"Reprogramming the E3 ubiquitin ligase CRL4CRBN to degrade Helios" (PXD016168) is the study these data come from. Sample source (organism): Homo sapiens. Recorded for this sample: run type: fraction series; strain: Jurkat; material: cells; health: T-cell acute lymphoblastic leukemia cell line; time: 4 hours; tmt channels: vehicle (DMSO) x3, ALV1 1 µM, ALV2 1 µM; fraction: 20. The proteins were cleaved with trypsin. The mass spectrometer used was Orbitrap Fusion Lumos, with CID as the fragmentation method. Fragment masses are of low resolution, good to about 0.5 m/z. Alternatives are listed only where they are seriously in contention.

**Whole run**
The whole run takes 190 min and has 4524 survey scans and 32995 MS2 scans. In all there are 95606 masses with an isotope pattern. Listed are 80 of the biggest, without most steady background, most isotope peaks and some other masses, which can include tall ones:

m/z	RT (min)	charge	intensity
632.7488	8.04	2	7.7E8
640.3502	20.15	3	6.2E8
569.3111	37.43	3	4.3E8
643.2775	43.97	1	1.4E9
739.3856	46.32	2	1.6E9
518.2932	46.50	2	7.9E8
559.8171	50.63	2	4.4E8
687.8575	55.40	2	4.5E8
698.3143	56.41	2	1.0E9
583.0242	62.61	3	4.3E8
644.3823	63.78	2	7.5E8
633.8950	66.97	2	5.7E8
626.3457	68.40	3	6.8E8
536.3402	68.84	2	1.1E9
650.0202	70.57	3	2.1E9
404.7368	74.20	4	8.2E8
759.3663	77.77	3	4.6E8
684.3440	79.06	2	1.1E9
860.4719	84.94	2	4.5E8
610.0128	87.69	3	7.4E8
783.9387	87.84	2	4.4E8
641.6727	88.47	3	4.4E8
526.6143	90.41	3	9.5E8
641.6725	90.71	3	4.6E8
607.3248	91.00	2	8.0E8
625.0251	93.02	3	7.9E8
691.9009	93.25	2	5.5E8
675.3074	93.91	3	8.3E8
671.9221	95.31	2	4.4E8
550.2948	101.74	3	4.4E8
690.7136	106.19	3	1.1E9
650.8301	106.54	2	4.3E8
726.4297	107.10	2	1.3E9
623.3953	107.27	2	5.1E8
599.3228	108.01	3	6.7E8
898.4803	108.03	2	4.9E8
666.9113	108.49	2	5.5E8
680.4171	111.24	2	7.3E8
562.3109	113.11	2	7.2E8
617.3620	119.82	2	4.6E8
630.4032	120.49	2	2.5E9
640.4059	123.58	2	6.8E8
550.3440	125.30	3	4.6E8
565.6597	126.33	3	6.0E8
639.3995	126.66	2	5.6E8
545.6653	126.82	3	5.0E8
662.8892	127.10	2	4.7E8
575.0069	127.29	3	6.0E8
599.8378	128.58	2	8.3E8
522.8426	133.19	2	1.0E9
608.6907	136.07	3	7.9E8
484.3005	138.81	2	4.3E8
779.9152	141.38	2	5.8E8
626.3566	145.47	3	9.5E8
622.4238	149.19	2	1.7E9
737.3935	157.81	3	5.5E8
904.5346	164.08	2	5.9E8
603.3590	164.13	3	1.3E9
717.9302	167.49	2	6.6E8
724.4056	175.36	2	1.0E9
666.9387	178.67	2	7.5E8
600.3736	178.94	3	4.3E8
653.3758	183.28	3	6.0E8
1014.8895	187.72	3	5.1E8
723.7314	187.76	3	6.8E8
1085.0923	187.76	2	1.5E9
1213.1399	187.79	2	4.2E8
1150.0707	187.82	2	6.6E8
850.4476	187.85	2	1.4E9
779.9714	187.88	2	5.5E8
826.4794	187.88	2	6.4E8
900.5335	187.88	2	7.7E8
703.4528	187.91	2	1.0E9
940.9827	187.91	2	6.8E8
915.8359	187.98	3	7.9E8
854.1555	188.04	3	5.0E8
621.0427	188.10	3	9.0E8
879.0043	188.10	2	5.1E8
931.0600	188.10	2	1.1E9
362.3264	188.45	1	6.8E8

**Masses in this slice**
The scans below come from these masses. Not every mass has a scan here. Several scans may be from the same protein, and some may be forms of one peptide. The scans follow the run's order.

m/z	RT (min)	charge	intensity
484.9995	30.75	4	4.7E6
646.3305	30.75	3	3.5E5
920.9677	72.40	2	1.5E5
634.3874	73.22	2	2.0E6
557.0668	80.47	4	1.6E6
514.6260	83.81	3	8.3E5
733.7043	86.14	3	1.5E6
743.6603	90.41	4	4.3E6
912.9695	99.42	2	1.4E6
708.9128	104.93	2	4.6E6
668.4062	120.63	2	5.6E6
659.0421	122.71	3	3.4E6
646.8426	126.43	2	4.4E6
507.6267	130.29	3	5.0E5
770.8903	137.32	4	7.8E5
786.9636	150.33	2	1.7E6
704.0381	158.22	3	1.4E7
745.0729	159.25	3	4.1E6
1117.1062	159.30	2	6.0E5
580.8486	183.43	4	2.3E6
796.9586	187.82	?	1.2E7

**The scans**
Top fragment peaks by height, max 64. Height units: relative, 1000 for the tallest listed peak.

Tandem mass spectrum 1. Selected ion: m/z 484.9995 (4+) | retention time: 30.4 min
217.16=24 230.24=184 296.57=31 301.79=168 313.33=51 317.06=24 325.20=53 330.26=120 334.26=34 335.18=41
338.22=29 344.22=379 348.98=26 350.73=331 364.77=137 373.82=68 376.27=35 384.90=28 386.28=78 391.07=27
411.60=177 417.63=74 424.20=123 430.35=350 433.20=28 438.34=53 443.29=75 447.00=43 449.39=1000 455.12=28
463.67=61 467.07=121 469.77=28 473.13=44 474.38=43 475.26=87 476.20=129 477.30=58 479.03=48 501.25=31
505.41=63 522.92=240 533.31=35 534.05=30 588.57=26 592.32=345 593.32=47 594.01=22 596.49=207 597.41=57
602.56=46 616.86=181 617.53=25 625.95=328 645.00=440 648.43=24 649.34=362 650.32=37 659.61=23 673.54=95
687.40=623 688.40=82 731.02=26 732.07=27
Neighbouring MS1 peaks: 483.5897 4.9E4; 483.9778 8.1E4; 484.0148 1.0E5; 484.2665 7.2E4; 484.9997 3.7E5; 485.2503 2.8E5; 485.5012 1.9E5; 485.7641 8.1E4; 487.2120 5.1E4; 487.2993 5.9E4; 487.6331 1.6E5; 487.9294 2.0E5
Possible sequences:
1) (+229.16)-SC(+57.02)DGPFK(+229.16)PDHYR [99%]
Labelled peaks:
338.22 → y2
344.22 → y5^2
430.35 → y8^3
449.39 → a2 or y9^3
475.26 → y3
522.92 → y6^2
592.32 → b3
593.32 → b3 13C
596.49 → y7^2
616.86 → b7-H2O^2
625.95 → b7^2
645.00 → y8^2
649.34 → b4
650.32 → b4 13C
673.54 → y9^2
687.40 → y5
688.40 → y5 13C

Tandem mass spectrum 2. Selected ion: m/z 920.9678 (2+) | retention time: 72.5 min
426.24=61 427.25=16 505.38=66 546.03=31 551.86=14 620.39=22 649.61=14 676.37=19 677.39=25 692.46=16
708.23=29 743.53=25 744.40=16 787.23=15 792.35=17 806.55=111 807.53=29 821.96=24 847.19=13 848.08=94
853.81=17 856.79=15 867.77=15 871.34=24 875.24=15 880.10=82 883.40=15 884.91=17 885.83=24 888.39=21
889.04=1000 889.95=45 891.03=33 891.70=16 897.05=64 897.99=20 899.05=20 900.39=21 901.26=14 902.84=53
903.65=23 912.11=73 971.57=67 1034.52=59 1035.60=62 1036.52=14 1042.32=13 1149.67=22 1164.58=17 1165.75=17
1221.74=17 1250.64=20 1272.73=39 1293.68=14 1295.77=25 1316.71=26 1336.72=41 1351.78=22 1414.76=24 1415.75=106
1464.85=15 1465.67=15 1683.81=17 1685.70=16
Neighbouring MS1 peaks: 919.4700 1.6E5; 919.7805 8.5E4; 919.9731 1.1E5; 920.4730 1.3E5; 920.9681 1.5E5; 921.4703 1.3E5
Possible sequences:
1) (+229.16)-M(+15.99)LTTDLDGEDEK(+229.16) [98%]
Labelled peaks:
505.38 → y2
620.39 → y3
806.55 → y5
807.53 → b5
912.11 → parent-H2O^2
1034.52 → y7
1035.60 → b7
1036.52 → b7 13C
1149.67 → y8
1336.72 → b10
1351.78 → y10

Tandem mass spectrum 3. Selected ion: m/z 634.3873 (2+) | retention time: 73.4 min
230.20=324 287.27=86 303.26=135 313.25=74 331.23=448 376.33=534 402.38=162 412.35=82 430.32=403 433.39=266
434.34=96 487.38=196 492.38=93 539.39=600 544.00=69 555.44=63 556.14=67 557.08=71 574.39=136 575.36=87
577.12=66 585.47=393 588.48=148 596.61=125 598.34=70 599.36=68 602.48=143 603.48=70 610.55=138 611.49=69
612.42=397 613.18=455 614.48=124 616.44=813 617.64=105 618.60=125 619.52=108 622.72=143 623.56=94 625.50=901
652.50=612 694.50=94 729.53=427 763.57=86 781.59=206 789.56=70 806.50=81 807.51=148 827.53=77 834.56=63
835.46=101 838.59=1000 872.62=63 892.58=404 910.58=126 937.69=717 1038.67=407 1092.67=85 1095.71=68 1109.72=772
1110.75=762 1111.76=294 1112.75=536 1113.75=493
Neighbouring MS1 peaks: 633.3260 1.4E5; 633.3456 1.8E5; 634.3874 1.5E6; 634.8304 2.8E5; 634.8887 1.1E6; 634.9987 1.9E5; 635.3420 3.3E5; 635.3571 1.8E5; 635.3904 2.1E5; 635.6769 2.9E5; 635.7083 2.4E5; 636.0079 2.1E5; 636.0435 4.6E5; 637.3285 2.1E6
Possible sequences:
1) (+229.16)-TAVDLYK(+229.16) [45%]
Labelled peaks:
303.26 → a1
331.23 → b1
376.33 → y1
402.38 → b2
539.39 → y2
598.34 → b4-H2O
616.44 → b4
617.64 → b4 13C
625.50 → parent-H2O^2
652.50 → y3
729.53 → b5
892.58 → b6
937.69 → y6

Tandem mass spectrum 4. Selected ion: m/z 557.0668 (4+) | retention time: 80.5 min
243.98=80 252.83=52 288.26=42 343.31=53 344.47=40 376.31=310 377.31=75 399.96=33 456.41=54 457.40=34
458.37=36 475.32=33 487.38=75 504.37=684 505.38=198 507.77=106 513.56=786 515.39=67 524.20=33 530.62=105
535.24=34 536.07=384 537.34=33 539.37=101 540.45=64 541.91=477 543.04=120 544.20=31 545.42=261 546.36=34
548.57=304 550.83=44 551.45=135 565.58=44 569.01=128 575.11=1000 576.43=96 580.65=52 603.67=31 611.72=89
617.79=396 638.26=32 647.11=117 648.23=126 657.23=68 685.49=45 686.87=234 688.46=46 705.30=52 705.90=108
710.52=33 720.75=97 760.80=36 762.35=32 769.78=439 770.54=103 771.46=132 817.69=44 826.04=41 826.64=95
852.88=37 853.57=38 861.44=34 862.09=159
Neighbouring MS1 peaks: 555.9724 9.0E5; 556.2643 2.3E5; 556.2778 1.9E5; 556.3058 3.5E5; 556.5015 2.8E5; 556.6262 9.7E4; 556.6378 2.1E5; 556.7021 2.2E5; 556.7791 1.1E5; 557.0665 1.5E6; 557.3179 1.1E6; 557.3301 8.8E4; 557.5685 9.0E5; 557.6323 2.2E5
Possible sequences:
1) (+229.16)-LITQTFSHHN(+0.98)QLAQK(+229.16) [60%]
2) (+229.16)-LITQTFSHHNQ(+0.98)LAQK(+229.16) [20%]
3) (+229.16)-LITQ(+0.98)TFSHHNQLAQK(+229.16) [10%]
Same sequence; the site is what is uncertain.
Labelled peaks, assuming the first:
343.31 → b1
376.31 → y1
377.31 → y1 13C
456.41 → b2
504.37 → y2
505.38 → y2 13C
513.56 → b11^3
539.37 → b3-H2O
575.11 → y3 or b13^3
617.79 → b14^3
647.11 → y9^2
648.23 → b9^2
685.49 → b4
688.46 → y4
720.75 → y10^2
769.78 → b11^2
861.44 → b13^2

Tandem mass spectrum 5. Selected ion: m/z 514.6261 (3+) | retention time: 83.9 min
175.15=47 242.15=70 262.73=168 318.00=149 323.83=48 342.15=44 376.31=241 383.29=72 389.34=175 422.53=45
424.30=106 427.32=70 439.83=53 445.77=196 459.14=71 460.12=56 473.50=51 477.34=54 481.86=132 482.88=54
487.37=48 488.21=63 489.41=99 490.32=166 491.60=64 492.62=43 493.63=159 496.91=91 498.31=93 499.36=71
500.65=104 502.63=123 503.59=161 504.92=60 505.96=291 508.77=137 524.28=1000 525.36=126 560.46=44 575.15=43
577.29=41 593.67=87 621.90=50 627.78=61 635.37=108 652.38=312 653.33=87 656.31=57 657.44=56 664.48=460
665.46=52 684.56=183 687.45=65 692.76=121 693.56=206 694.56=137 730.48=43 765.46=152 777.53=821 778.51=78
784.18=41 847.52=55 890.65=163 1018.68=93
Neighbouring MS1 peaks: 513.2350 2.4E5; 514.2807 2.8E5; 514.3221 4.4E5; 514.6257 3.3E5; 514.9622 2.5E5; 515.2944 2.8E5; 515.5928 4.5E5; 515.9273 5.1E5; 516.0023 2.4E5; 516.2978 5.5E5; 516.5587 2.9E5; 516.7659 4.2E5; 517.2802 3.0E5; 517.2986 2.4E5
Possible sequences:
1) (+229.16)-VYTALLQPHDR [99%]
Labelled peaks:
175.15 → y1
262.73 → y4^2
383.29 → y6^2
389.34 → b5^2
427.32 → y3
439.83 → y7^2
445.77 → b6^2
508.77 → parent-H2O^3
524.28 → y4
525.36 → y4 13C
635.37 → y5-NH3
652.38 → y5
653.33 → y5 13C
664.48 → b4
665.46 → b4 13C
684.56 → b10^2
765.46 → y6
777.53 → b5
778.51 → b5 13C
890.65 → b6
1018.68 → b7

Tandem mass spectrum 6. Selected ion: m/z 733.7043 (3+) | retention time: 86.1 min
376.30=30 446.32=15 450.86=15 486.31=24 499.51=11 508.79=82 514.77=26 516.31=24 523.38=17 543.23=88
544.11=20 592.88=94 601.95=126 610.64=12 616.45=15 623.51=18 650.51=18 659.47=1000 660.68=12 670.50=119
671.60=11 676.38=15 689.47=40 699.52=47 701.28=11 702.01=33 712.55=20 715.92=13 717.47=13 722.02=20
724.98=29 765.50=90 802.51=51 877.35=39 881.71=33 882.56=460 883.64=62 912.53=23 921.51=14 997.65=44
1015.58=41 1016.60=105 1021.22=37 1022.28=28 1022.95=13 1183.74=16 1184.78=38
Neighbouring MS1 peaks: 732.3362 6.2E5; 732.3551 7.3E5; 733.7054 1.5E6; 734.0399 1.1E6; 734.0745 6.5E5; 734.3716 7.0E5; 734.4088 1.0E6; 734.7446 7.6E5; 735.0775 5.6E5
Possible sequences: unassigned

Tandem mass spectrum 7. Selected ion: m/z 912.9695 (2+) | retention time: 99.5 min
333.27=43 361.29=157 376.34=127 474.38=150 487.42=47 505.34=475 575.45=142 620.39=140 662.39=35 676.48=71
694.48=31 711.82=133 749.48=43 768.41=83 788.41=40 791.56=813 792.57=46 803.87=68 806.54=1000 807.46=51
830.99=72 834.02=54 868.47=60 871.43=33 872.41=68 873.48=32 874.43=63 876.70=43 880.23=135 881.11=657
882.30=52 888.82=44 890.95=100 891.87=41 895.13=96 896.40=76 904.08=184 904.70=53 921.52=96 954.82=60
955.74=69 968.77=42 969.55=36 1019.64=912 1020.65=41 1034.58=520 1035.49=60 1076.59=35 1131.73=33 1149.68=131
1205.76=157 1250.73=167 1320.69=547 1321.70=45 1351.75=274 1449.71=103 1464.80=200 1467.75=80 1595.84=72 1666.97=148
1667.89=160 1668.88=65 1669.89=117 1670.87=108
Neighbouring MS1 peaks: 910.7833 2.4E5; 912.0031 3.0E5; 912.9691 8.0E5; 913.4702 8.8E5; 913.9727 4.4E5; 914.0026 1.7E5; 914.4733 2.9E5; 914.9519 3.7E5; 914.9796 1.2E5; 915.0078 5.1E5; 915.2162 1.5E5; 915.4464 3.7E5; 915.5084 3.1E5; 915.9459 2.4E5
Relative to scan 2, the neutral mass is about 16.00 Da lighter. The peaks in common include that scan's y2, y3, y5, y7, y8 and y10. Shifted by that mass: that scan's b5 to 791.56, b7 to 1019.64, b10 to 1320.69.
Possible sequences:
1) (+229.16)-MLTTDLDGEDEK(+229.16) [99%]
Labelled peaks:
333.27 → a1
361.29 → b1
376.34 → y1
474.38 → b2
487.42 → y2-H2O
505.34 → y2
575.45 → b3
620.39 → y3
676.48 → b4
749.48 → y4
788.41 → y5-H2O
791.56 → b5
792.57 → b5 13C
806.54 → y5
807.46 → y5 13C
904.08 → parent-H2O^2
921.52 → y6
1019.64 → b7
1020.65 → b7 13C
1034.58 → y7
1035.49 → y7 13C
1076.59 → b8
1131.73 → y8-H2O
1149.68 → y8
1205.76 → b9
1250.73 → y9
1320.69 → b10
1321.70 → b10 13C
1351.75 → y10
1449.71 → b11
1464.80 → y11

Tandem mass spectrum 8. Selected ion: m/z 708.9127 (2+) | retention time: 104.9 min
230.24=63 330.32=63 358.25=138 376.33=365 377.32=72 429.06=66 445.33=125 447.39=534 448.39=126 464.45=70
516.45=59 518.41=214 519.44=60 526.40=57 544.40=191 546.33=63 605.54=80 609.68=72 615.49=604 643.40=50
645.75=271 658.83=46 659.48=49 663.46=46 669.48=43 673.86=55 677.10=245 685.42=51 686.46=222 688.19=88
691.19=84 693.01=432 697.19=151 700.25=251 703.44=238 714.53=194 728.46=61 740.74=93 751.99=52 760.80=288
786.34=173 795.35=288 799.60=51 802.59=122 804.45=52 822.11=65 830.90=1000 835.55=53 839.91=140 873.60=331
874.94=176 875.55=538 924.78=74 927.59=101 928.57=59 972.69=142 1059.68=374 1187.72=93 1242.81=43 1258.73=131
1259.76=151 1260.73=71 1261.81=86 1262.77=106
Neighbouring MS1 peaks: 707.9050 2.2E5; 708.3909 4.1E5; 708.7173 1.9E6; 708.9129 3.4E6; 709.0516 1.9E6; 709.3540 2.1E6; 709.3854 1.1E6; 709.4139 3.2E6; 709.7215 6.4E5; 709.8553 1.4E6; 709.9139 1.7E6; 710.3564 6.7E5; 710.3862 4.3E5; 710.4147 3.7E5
Possible sequences:
1) (+229.16)-QSVAVPLGNFR [99%]
Labelled peaks:
330.32 → a1
358.25 → b1
445.33 → b2
516.45 → a3
526.40 → b3-H2O
544.40 → b3
615.49 → b4
685.42 → y6-H2O
686.46 → y6-NH3
700.25 → parent-H2O^2
703.44 → y6
714.53 → b5
802.59 → y7
873.60 → y8
924.78 → b7
972.69 → y9
1059.68 → y10
1242.81 → b10

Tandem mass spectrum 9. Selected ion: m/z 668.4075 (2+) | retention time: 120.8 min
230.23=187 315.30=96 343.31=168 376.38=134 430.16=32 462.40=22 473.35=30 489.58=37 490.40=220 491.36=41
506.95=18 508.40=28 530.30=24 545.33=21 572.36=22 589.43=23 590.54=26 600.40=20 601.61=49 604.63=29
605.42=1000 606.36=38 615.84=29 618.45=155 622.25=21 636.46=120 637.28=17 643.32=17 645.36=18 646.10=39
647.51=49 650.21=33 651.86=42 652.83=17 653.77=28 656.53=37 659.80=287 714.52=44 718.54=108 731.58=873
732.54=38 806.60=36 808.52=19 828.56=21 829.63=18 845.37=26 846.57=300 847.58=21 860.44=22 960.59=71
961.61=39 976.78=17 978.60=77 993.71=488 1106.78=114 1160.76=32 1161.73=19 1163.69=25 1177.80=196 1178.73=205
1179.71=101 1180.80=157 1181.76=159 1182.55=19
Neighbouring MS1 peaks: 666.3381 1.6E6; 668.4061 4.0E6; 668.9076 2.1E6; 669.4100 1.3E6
Possible sequences:
1) (+229.16)-IFDLQNK(+229.16) [99%]
Labelled peaks:
315.30 → a1
343.31 → b1
376.38 → y1
462.40 → a2
490.40 → y2 or b2
600.40 → y3-H2O
605.42 → b3
606.36 → b3 13C
618.45 → y3
659.80 → parent-H2O^2
714.52 → y4-NH3
718.54 → b4
731.58 → y4
732.54 → y4 13C
846.57 → y5
847.58 → y5 13C
960.59 → b6
961.61 → b6 13C
993.71 → y6

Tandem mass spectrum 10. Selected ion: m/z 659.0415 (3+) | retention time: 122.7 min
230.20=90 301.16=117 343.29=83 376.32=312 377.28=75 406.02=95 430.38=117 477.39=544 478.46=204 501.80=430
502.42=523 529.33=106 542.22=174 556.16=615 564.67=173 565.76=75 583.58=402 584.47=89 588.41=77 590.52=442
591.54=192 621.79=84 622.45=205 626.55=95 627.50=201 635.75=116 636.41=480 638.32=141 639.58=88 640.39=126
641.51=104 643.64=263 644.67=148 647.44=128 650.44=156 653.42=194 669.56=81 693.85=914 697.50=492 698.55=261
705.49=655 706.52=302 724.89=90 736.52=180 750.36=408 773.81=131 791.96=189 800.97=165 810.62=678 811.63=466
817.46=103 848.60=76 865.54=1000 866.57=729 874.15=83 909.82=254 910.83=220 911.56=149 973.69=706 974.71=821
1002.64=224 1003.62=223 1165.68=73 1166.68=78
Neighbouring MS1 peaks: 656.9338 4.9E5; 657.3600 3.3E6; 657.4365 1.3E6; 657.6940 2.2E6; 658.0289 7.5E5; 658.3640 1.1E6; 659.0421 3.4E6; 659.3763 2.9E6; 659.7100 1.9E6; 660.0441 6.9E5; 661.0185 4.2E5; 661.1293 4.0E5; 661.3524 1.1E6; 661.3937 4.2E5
Possible sequences:
1) (+229.16)-LSPGIIYHC(+57.02)DLTK(+229.16) [99%]
Labelled peaks:
343.29 → b1
376.32 → y1
377.28 → y1 13C
406.02 → b6^2
430.38 → b2
477.39 → y2
478.46 → y2 13C
501.80 → y6^2
556.16 → b8^2
583.58 → y7^2
590.52 → y3
591.54 → y3 13C
653.42 → parent-H2O^3
669.56 → a5
693.85 → b10^2
697.50 → b5
698.55 → b5 13C
705.49 → y4
706.52 → y4 13C
724.89 → y10^2
750.36 → b11^2
773.81 → y11^2
810.62 → b6
848.60 → y5-NH3
865.54 → y5
973.69 → b7
1002.64 → y6
1165.68 → y7

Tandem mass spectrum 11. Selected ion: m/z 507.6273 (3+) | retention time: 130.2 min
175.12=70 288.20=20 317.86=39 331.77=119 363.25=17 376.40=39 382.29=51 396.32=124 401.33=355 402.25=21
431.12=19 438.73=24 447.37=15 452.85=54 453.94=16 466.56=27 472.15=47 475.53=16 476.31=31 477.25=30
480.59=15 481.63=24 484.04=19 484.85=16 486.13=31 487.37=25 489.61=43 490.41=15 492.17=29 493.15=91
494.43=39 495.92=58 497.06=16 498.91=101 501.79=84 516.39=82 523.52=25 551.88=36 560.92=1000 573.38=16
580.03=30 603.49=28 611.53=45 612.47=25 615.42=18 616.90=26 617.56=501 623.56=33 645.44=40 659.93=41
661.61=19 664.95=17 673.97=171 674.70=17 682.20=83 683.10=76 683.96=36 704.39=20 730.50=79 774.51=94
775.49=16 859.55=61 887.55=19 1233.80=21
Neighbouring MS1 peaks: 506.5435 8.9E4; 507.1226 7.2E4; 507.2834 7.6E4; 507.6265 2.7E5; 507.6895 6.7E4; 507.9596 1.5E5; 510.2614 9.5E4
Possible sequences:
1) (+229.16)-RFEELTN(+0.98)LIR [99%]
Labelled peaks:
175.12 → y1
331.77 → b3^2
396.32 → b4^2
401.33 → y3
402.25 → y3 13C
452.85 → b5^2
494.43 → b6-H2O^2
501.79 → parent-H2O^3
516.39 → y4
551.88 → b7-H2O^2
560.92 → b7^2
617.56 → b8^2 or y5
645.44 → b3-NH3
673.97 → b9^2
730.50 → y6
774.51 → b4-NH3
775.49 → b4-NH3 13C
859.55 → y7
1233.80 → b8

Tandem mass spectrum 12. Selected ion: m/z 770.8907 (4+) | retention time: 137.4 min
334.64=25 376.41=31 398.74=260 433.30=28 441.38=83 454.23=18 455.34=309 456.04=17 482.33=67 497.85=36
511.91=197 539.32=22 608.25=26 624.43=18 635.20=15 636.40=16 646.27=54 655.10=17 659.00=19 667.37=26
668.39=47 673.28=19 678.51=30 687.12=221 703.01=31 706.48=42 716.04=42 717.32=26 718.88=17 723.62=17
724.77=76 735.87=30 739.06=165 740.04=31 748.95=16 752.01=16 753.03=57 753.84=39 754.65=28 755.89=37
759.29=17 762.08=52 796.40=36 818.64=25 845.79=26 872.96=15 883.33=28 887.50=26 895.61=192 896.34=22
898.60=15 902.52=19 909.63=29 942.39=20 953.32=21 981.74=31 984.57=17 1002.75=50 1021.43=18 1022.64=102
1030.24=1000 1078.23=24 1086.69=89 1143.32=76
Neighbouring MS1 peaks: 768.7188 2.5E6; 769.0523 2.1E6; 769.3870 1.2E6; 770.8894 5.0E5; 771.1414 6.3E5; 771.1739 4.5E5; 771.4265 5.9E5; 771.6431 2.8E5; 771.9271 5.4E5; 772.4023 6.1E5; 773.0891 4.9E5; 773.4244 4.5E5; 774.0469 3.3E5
Possible sequences:
1) (+229.16)-DHWQILPGDPFDNSSRPSQVVAETR [90%]
Labelled peaks:
398.74 → b4^2
455.34 → b5^2
482.33 → b2
511.91 → b6^2
668.39 → b3
687.12 → y19^3
716.04 → y13^2
796.40 → b4
895.61 → y16^2
909.63 → b5
981.74 → y18^2
1022.64 → b6
1030.24 → y19^2
1086.69 → y20^2
1143.32 → y21^2

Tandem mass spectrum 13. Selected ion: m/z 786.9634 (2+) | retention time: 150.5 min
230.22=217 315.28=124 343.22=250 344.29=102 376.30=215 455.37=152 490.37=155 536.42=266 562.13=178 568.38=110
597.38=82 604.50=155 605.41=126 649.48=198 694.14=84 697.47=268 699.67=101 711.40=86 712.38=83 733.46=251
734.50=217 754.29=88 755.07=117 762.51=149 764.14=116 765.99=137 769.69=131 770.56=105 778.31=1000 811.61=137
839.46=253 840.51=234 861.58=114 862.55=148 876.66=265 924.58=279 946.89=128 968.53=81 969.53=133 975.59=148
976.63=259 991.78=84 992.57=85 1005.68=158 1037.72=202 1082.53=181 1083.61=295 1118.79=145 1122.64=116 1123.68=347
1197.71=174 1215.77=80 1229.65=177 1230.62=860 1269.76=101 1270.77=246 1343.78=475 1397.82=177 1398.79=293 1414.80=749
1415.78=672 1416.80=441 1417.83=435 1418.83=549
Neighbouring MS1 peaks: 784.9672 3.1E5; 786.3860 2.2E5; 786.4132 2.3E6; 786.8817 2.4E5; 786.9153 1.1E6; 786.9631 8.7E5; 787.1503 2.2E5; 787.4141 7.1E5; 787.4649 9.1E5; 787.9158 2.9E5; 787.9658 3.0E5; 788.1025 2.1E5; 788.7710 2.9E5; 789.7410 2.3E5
Possible sequences:
1) (+229.16)-PQLENLLC(+57.02)K(+229.16) [99%]
Labelled peaks:
376.30 → y1
455.37 → b2
536.42 → y2
568.38 → b3
649.48 → y3
697.47 → b4
762.51 → y4
778.31 → parent-H2O^2
811.61 → b5
876.66 → y5
924.58 → b6
1005.68 → y6
1037.72 → b7
1118.79 → y7
1197.71 → b8

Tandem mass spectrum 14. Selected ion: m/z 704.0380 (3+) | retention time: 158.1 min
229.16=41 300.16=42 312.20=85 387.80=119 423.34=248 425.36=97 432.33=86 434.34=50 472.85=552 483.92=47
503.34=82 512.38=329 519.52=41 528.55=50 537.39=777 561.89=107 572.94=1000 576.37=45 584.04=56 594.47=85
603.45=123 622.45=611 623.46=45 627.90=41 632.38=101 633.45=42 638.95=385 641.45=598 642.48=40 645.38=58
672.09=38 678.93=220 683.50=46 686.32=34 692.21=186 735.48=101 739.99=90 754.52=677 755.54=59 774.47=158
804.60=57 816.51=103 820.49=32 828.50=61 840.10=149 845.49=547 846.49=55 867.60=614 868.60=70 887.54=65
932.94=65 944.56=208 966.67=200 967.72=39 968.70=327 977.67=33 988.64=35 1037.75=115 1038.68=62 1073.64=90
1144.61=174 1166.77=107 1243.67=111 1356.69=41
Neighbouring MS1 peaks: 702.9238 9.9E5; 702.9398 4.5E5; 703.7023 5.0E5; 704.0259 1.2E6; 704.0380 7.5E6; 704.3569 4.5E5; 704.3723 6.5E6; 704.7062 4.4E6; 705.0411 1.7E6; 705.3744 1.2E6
Possible sequences:
1) (+229.16)-DEGNEAVEAVLLESIHR [99%]
Labelled peaks:
312.20 → y2
387.80 → b5^2
425.36 → y3
434.34 → y7^2
472.85 → b7^2
483.92 → y8^2
503.34 → a3
512.38 → y4
519.52 → y9^2
528.55 → b8-H2O^2
537.39 → b8^2
572.94 → b9^2
584.04 → y10^2
622.45 → b10^2
641.45 → y5
642.48 → y5 13C
645.38 → b4
678.93 → b11^2
735.48 → b12^2
754.52 → y6
755.54 → y6 13C
774.47 → b5
828.50 → b6-NH3
845.49 → b6
846.49 → b6 13C
867.60 → y7
868.60 → y7 13C
944.56 → b7
966.67 → y8
967.72 → y8 13C
968.70 → b16^2
1037.75 → y9
1038.68 → y9 13C
1073.64 → b8
1144.61 → b9
1166.77 → y10
1243.67 → b10
1356.69 → b11

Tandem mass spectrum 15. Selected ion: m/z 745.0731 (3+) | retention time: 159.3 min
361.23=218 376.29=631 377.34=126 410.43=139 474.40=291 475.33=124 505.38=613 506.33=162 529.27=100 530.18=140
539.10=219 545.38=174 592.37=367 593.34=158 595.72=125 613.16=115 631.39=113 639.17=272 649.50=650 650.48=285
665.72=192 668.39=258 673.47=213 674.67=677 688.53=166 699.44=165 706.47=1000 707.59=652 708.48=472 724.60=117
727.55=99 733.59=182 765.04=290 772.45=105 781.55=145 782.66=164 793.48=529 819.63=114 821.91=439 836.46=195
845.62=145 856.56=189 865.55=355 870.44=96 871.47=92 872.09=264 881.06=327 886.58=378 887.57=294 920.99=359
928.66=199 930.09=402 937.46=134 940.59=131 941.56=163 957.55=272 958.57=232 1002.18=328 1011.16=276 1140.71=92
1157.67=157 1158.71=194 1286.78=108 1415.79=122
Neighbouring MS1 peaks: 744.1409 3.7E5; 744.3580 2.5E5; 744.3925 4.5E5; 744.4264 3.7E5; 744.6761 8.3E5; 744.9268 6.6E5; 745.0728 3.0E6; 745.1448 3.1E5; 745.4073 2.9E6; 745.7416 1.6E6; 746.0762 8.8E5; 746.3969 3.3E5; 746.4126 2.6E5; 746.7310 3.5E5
Possible sequences:
1) NVFIAQNVASLQELGGSEK(+229.16) [99%]
Labelled peaks:
361.23 → b3
376.29 → y1
377.34 → y1 13C
410.43 → y6^2
474.40 → b4
475.33 → b4 13C
505.38 → y2
506.33 → y2 13C
539.10 → y8^2
545.38 → b5
592.37 → y3
593.34 → y3 13C
595.72 → y9^2
631.39 → y4-H2O
639.17 → y10^2
649.50 → y4
650.48 → y4 13C
673.47 → b6
674.67 → y11^2
706.47 → y5
819.63 → y6
821.91 → b16^2
886.58 → b8
940.59 → b9-NH3
957.55 → b9
1140.71 → b11-NH3
1157.67 → b11

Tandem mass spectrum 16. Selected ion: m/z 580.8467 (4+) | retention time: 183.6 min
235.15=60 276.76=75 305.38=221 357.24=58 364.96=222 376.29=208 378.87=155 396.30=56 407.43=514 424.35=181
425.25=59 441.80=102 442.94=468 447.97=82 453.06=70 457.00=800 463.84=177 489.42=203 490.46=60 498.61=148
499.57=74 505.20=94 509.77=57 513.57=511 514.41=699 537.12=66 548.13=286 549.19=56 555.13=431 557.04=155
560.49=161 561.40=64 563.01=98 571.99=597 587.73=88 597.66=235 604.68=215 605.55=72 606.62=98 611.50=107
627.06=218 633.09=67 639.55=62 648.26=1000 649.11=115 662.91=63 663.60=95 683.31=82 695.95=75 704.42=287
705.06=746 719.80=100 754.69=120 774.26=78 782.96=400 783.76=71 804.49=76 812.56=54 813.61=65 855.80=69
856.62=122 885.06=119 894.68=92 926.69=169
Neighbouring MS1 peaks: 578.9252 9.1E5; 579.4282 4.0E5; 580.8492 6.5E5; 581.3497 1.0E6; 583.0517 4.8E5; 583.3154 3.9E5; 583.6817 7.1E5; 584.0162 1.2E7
Possible sequences:
1) (+229.16)-GHQGFGVLSVILAN(+0.98)HAIK(+229.16) [60%]
2) (+229.16)-GHQGFGVLSVILANHAIK(+229.16) picked at isotope +1 [10%]
A deamidated peptide is hard to tell from a heavier isotope of the unmodified one.
Labelled peaks, assuming the first:
276.76 → b3^2
305.38 → b4^2
376.29 → y1
378.87 → b5^2
396.30 → a2
407.43 → b6^2
424.35 → b2
425.25 → b2 13C
457.00 → b7^2
489.42 → y2
490.46 → y2 13C
513.57 → b8^2
557.04 → b9^2
560.49 → y3
561.40 → y3 13C
606.62 → b10^2
648.26 → y10^2
662.91 → b11^2
705.06 → y11^2
719.80 → b12^2
754.69 → y12^2
782.96 → y13^2
813.61 → b6
856.62 → y14^2
885.06 → y15^2

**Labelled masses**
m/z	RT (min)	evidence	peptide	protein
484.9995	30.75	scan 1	(+229.16)-SC(+57.02)DGPFK(+229.16)PDHYR	AHCY
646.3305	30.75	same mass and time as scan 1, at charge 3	(+229.16)-SC(+57.02)DGPFK(+229.16)PDHYR	AHCY
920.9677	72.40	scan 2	(+229.16)-M(+15.99)LTTDLDGEDEK(+229.16)	UBR4
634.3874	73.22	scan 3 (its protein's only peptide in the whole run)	(+229.16)-TAVDLYK(+229.16) (only a guess)	GON4L, if the peptide is right (rests on one peptide)
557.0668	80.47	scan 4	(+229.16)-LITQTFSHHN(+0.98)QLAQK(+229.16) (site uncertain)	NUDC
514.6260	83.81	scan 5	(+229.16)-VYTALLQPHDR	SHMT2
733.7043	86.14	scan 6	unassigned	-
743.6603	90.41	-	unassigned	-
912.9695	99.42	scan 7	(+229.16)-MLTTDLDGEDEK(+229.16)	UBR4
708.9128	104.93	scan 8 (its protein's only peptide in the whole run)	(+229.16)-QSVAVPLGNFR	VPS13B (rests on one peptide)
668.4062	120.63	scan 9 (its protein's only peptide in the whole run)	(+229.16)-IFDLQNK(+229.16)	TAF1 (or a close relative) (rests on one peptide)
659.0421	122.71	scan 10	(+229.16)-LSPGIIYHC(+57.02)DLTK(+229.16)	PREP
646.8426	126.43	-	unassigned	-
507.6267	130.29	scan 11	(+229.16)-RFEELTN(+0.98)LIR	EIF3C (or a close relative)
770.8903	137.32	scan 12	(+229.16)-DHWQILPGDPFDNSSRPSQVVAETR	EEF2
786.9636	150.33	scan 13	(+229.16)-PQLENLLC(+57.02)K(+229.16)	UBR4
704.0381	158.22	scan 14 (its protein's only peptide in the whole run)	(+229.16)-DEGNEAVEAVLLESIHR	SAMD9 (rests on one peptide)
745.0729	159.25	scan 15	NVFIAQNVASLQELGGSEK(+229.16)	UBR4
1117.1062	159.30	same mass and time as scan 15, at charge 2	NVFIAQNVASLQELGGSEK(+229.16)	UBR4
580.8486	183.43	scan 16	(+229.16)-GHQGFGVLSVILAN(+0.98)HAIK(+229.16) (uncertain)	UBR4, if the peptide is right
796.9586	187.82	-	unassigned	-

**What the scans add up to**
- Scans 2, 7, 13 and 15: 3 peptides of E3 ubiquitin-protein ligase UBR4 (UBR4, Q5T4S7). These scans cover residues 237-255, 3005-3016 and 3758-3766 of its 5183 residues. Scan 16 may belong here too.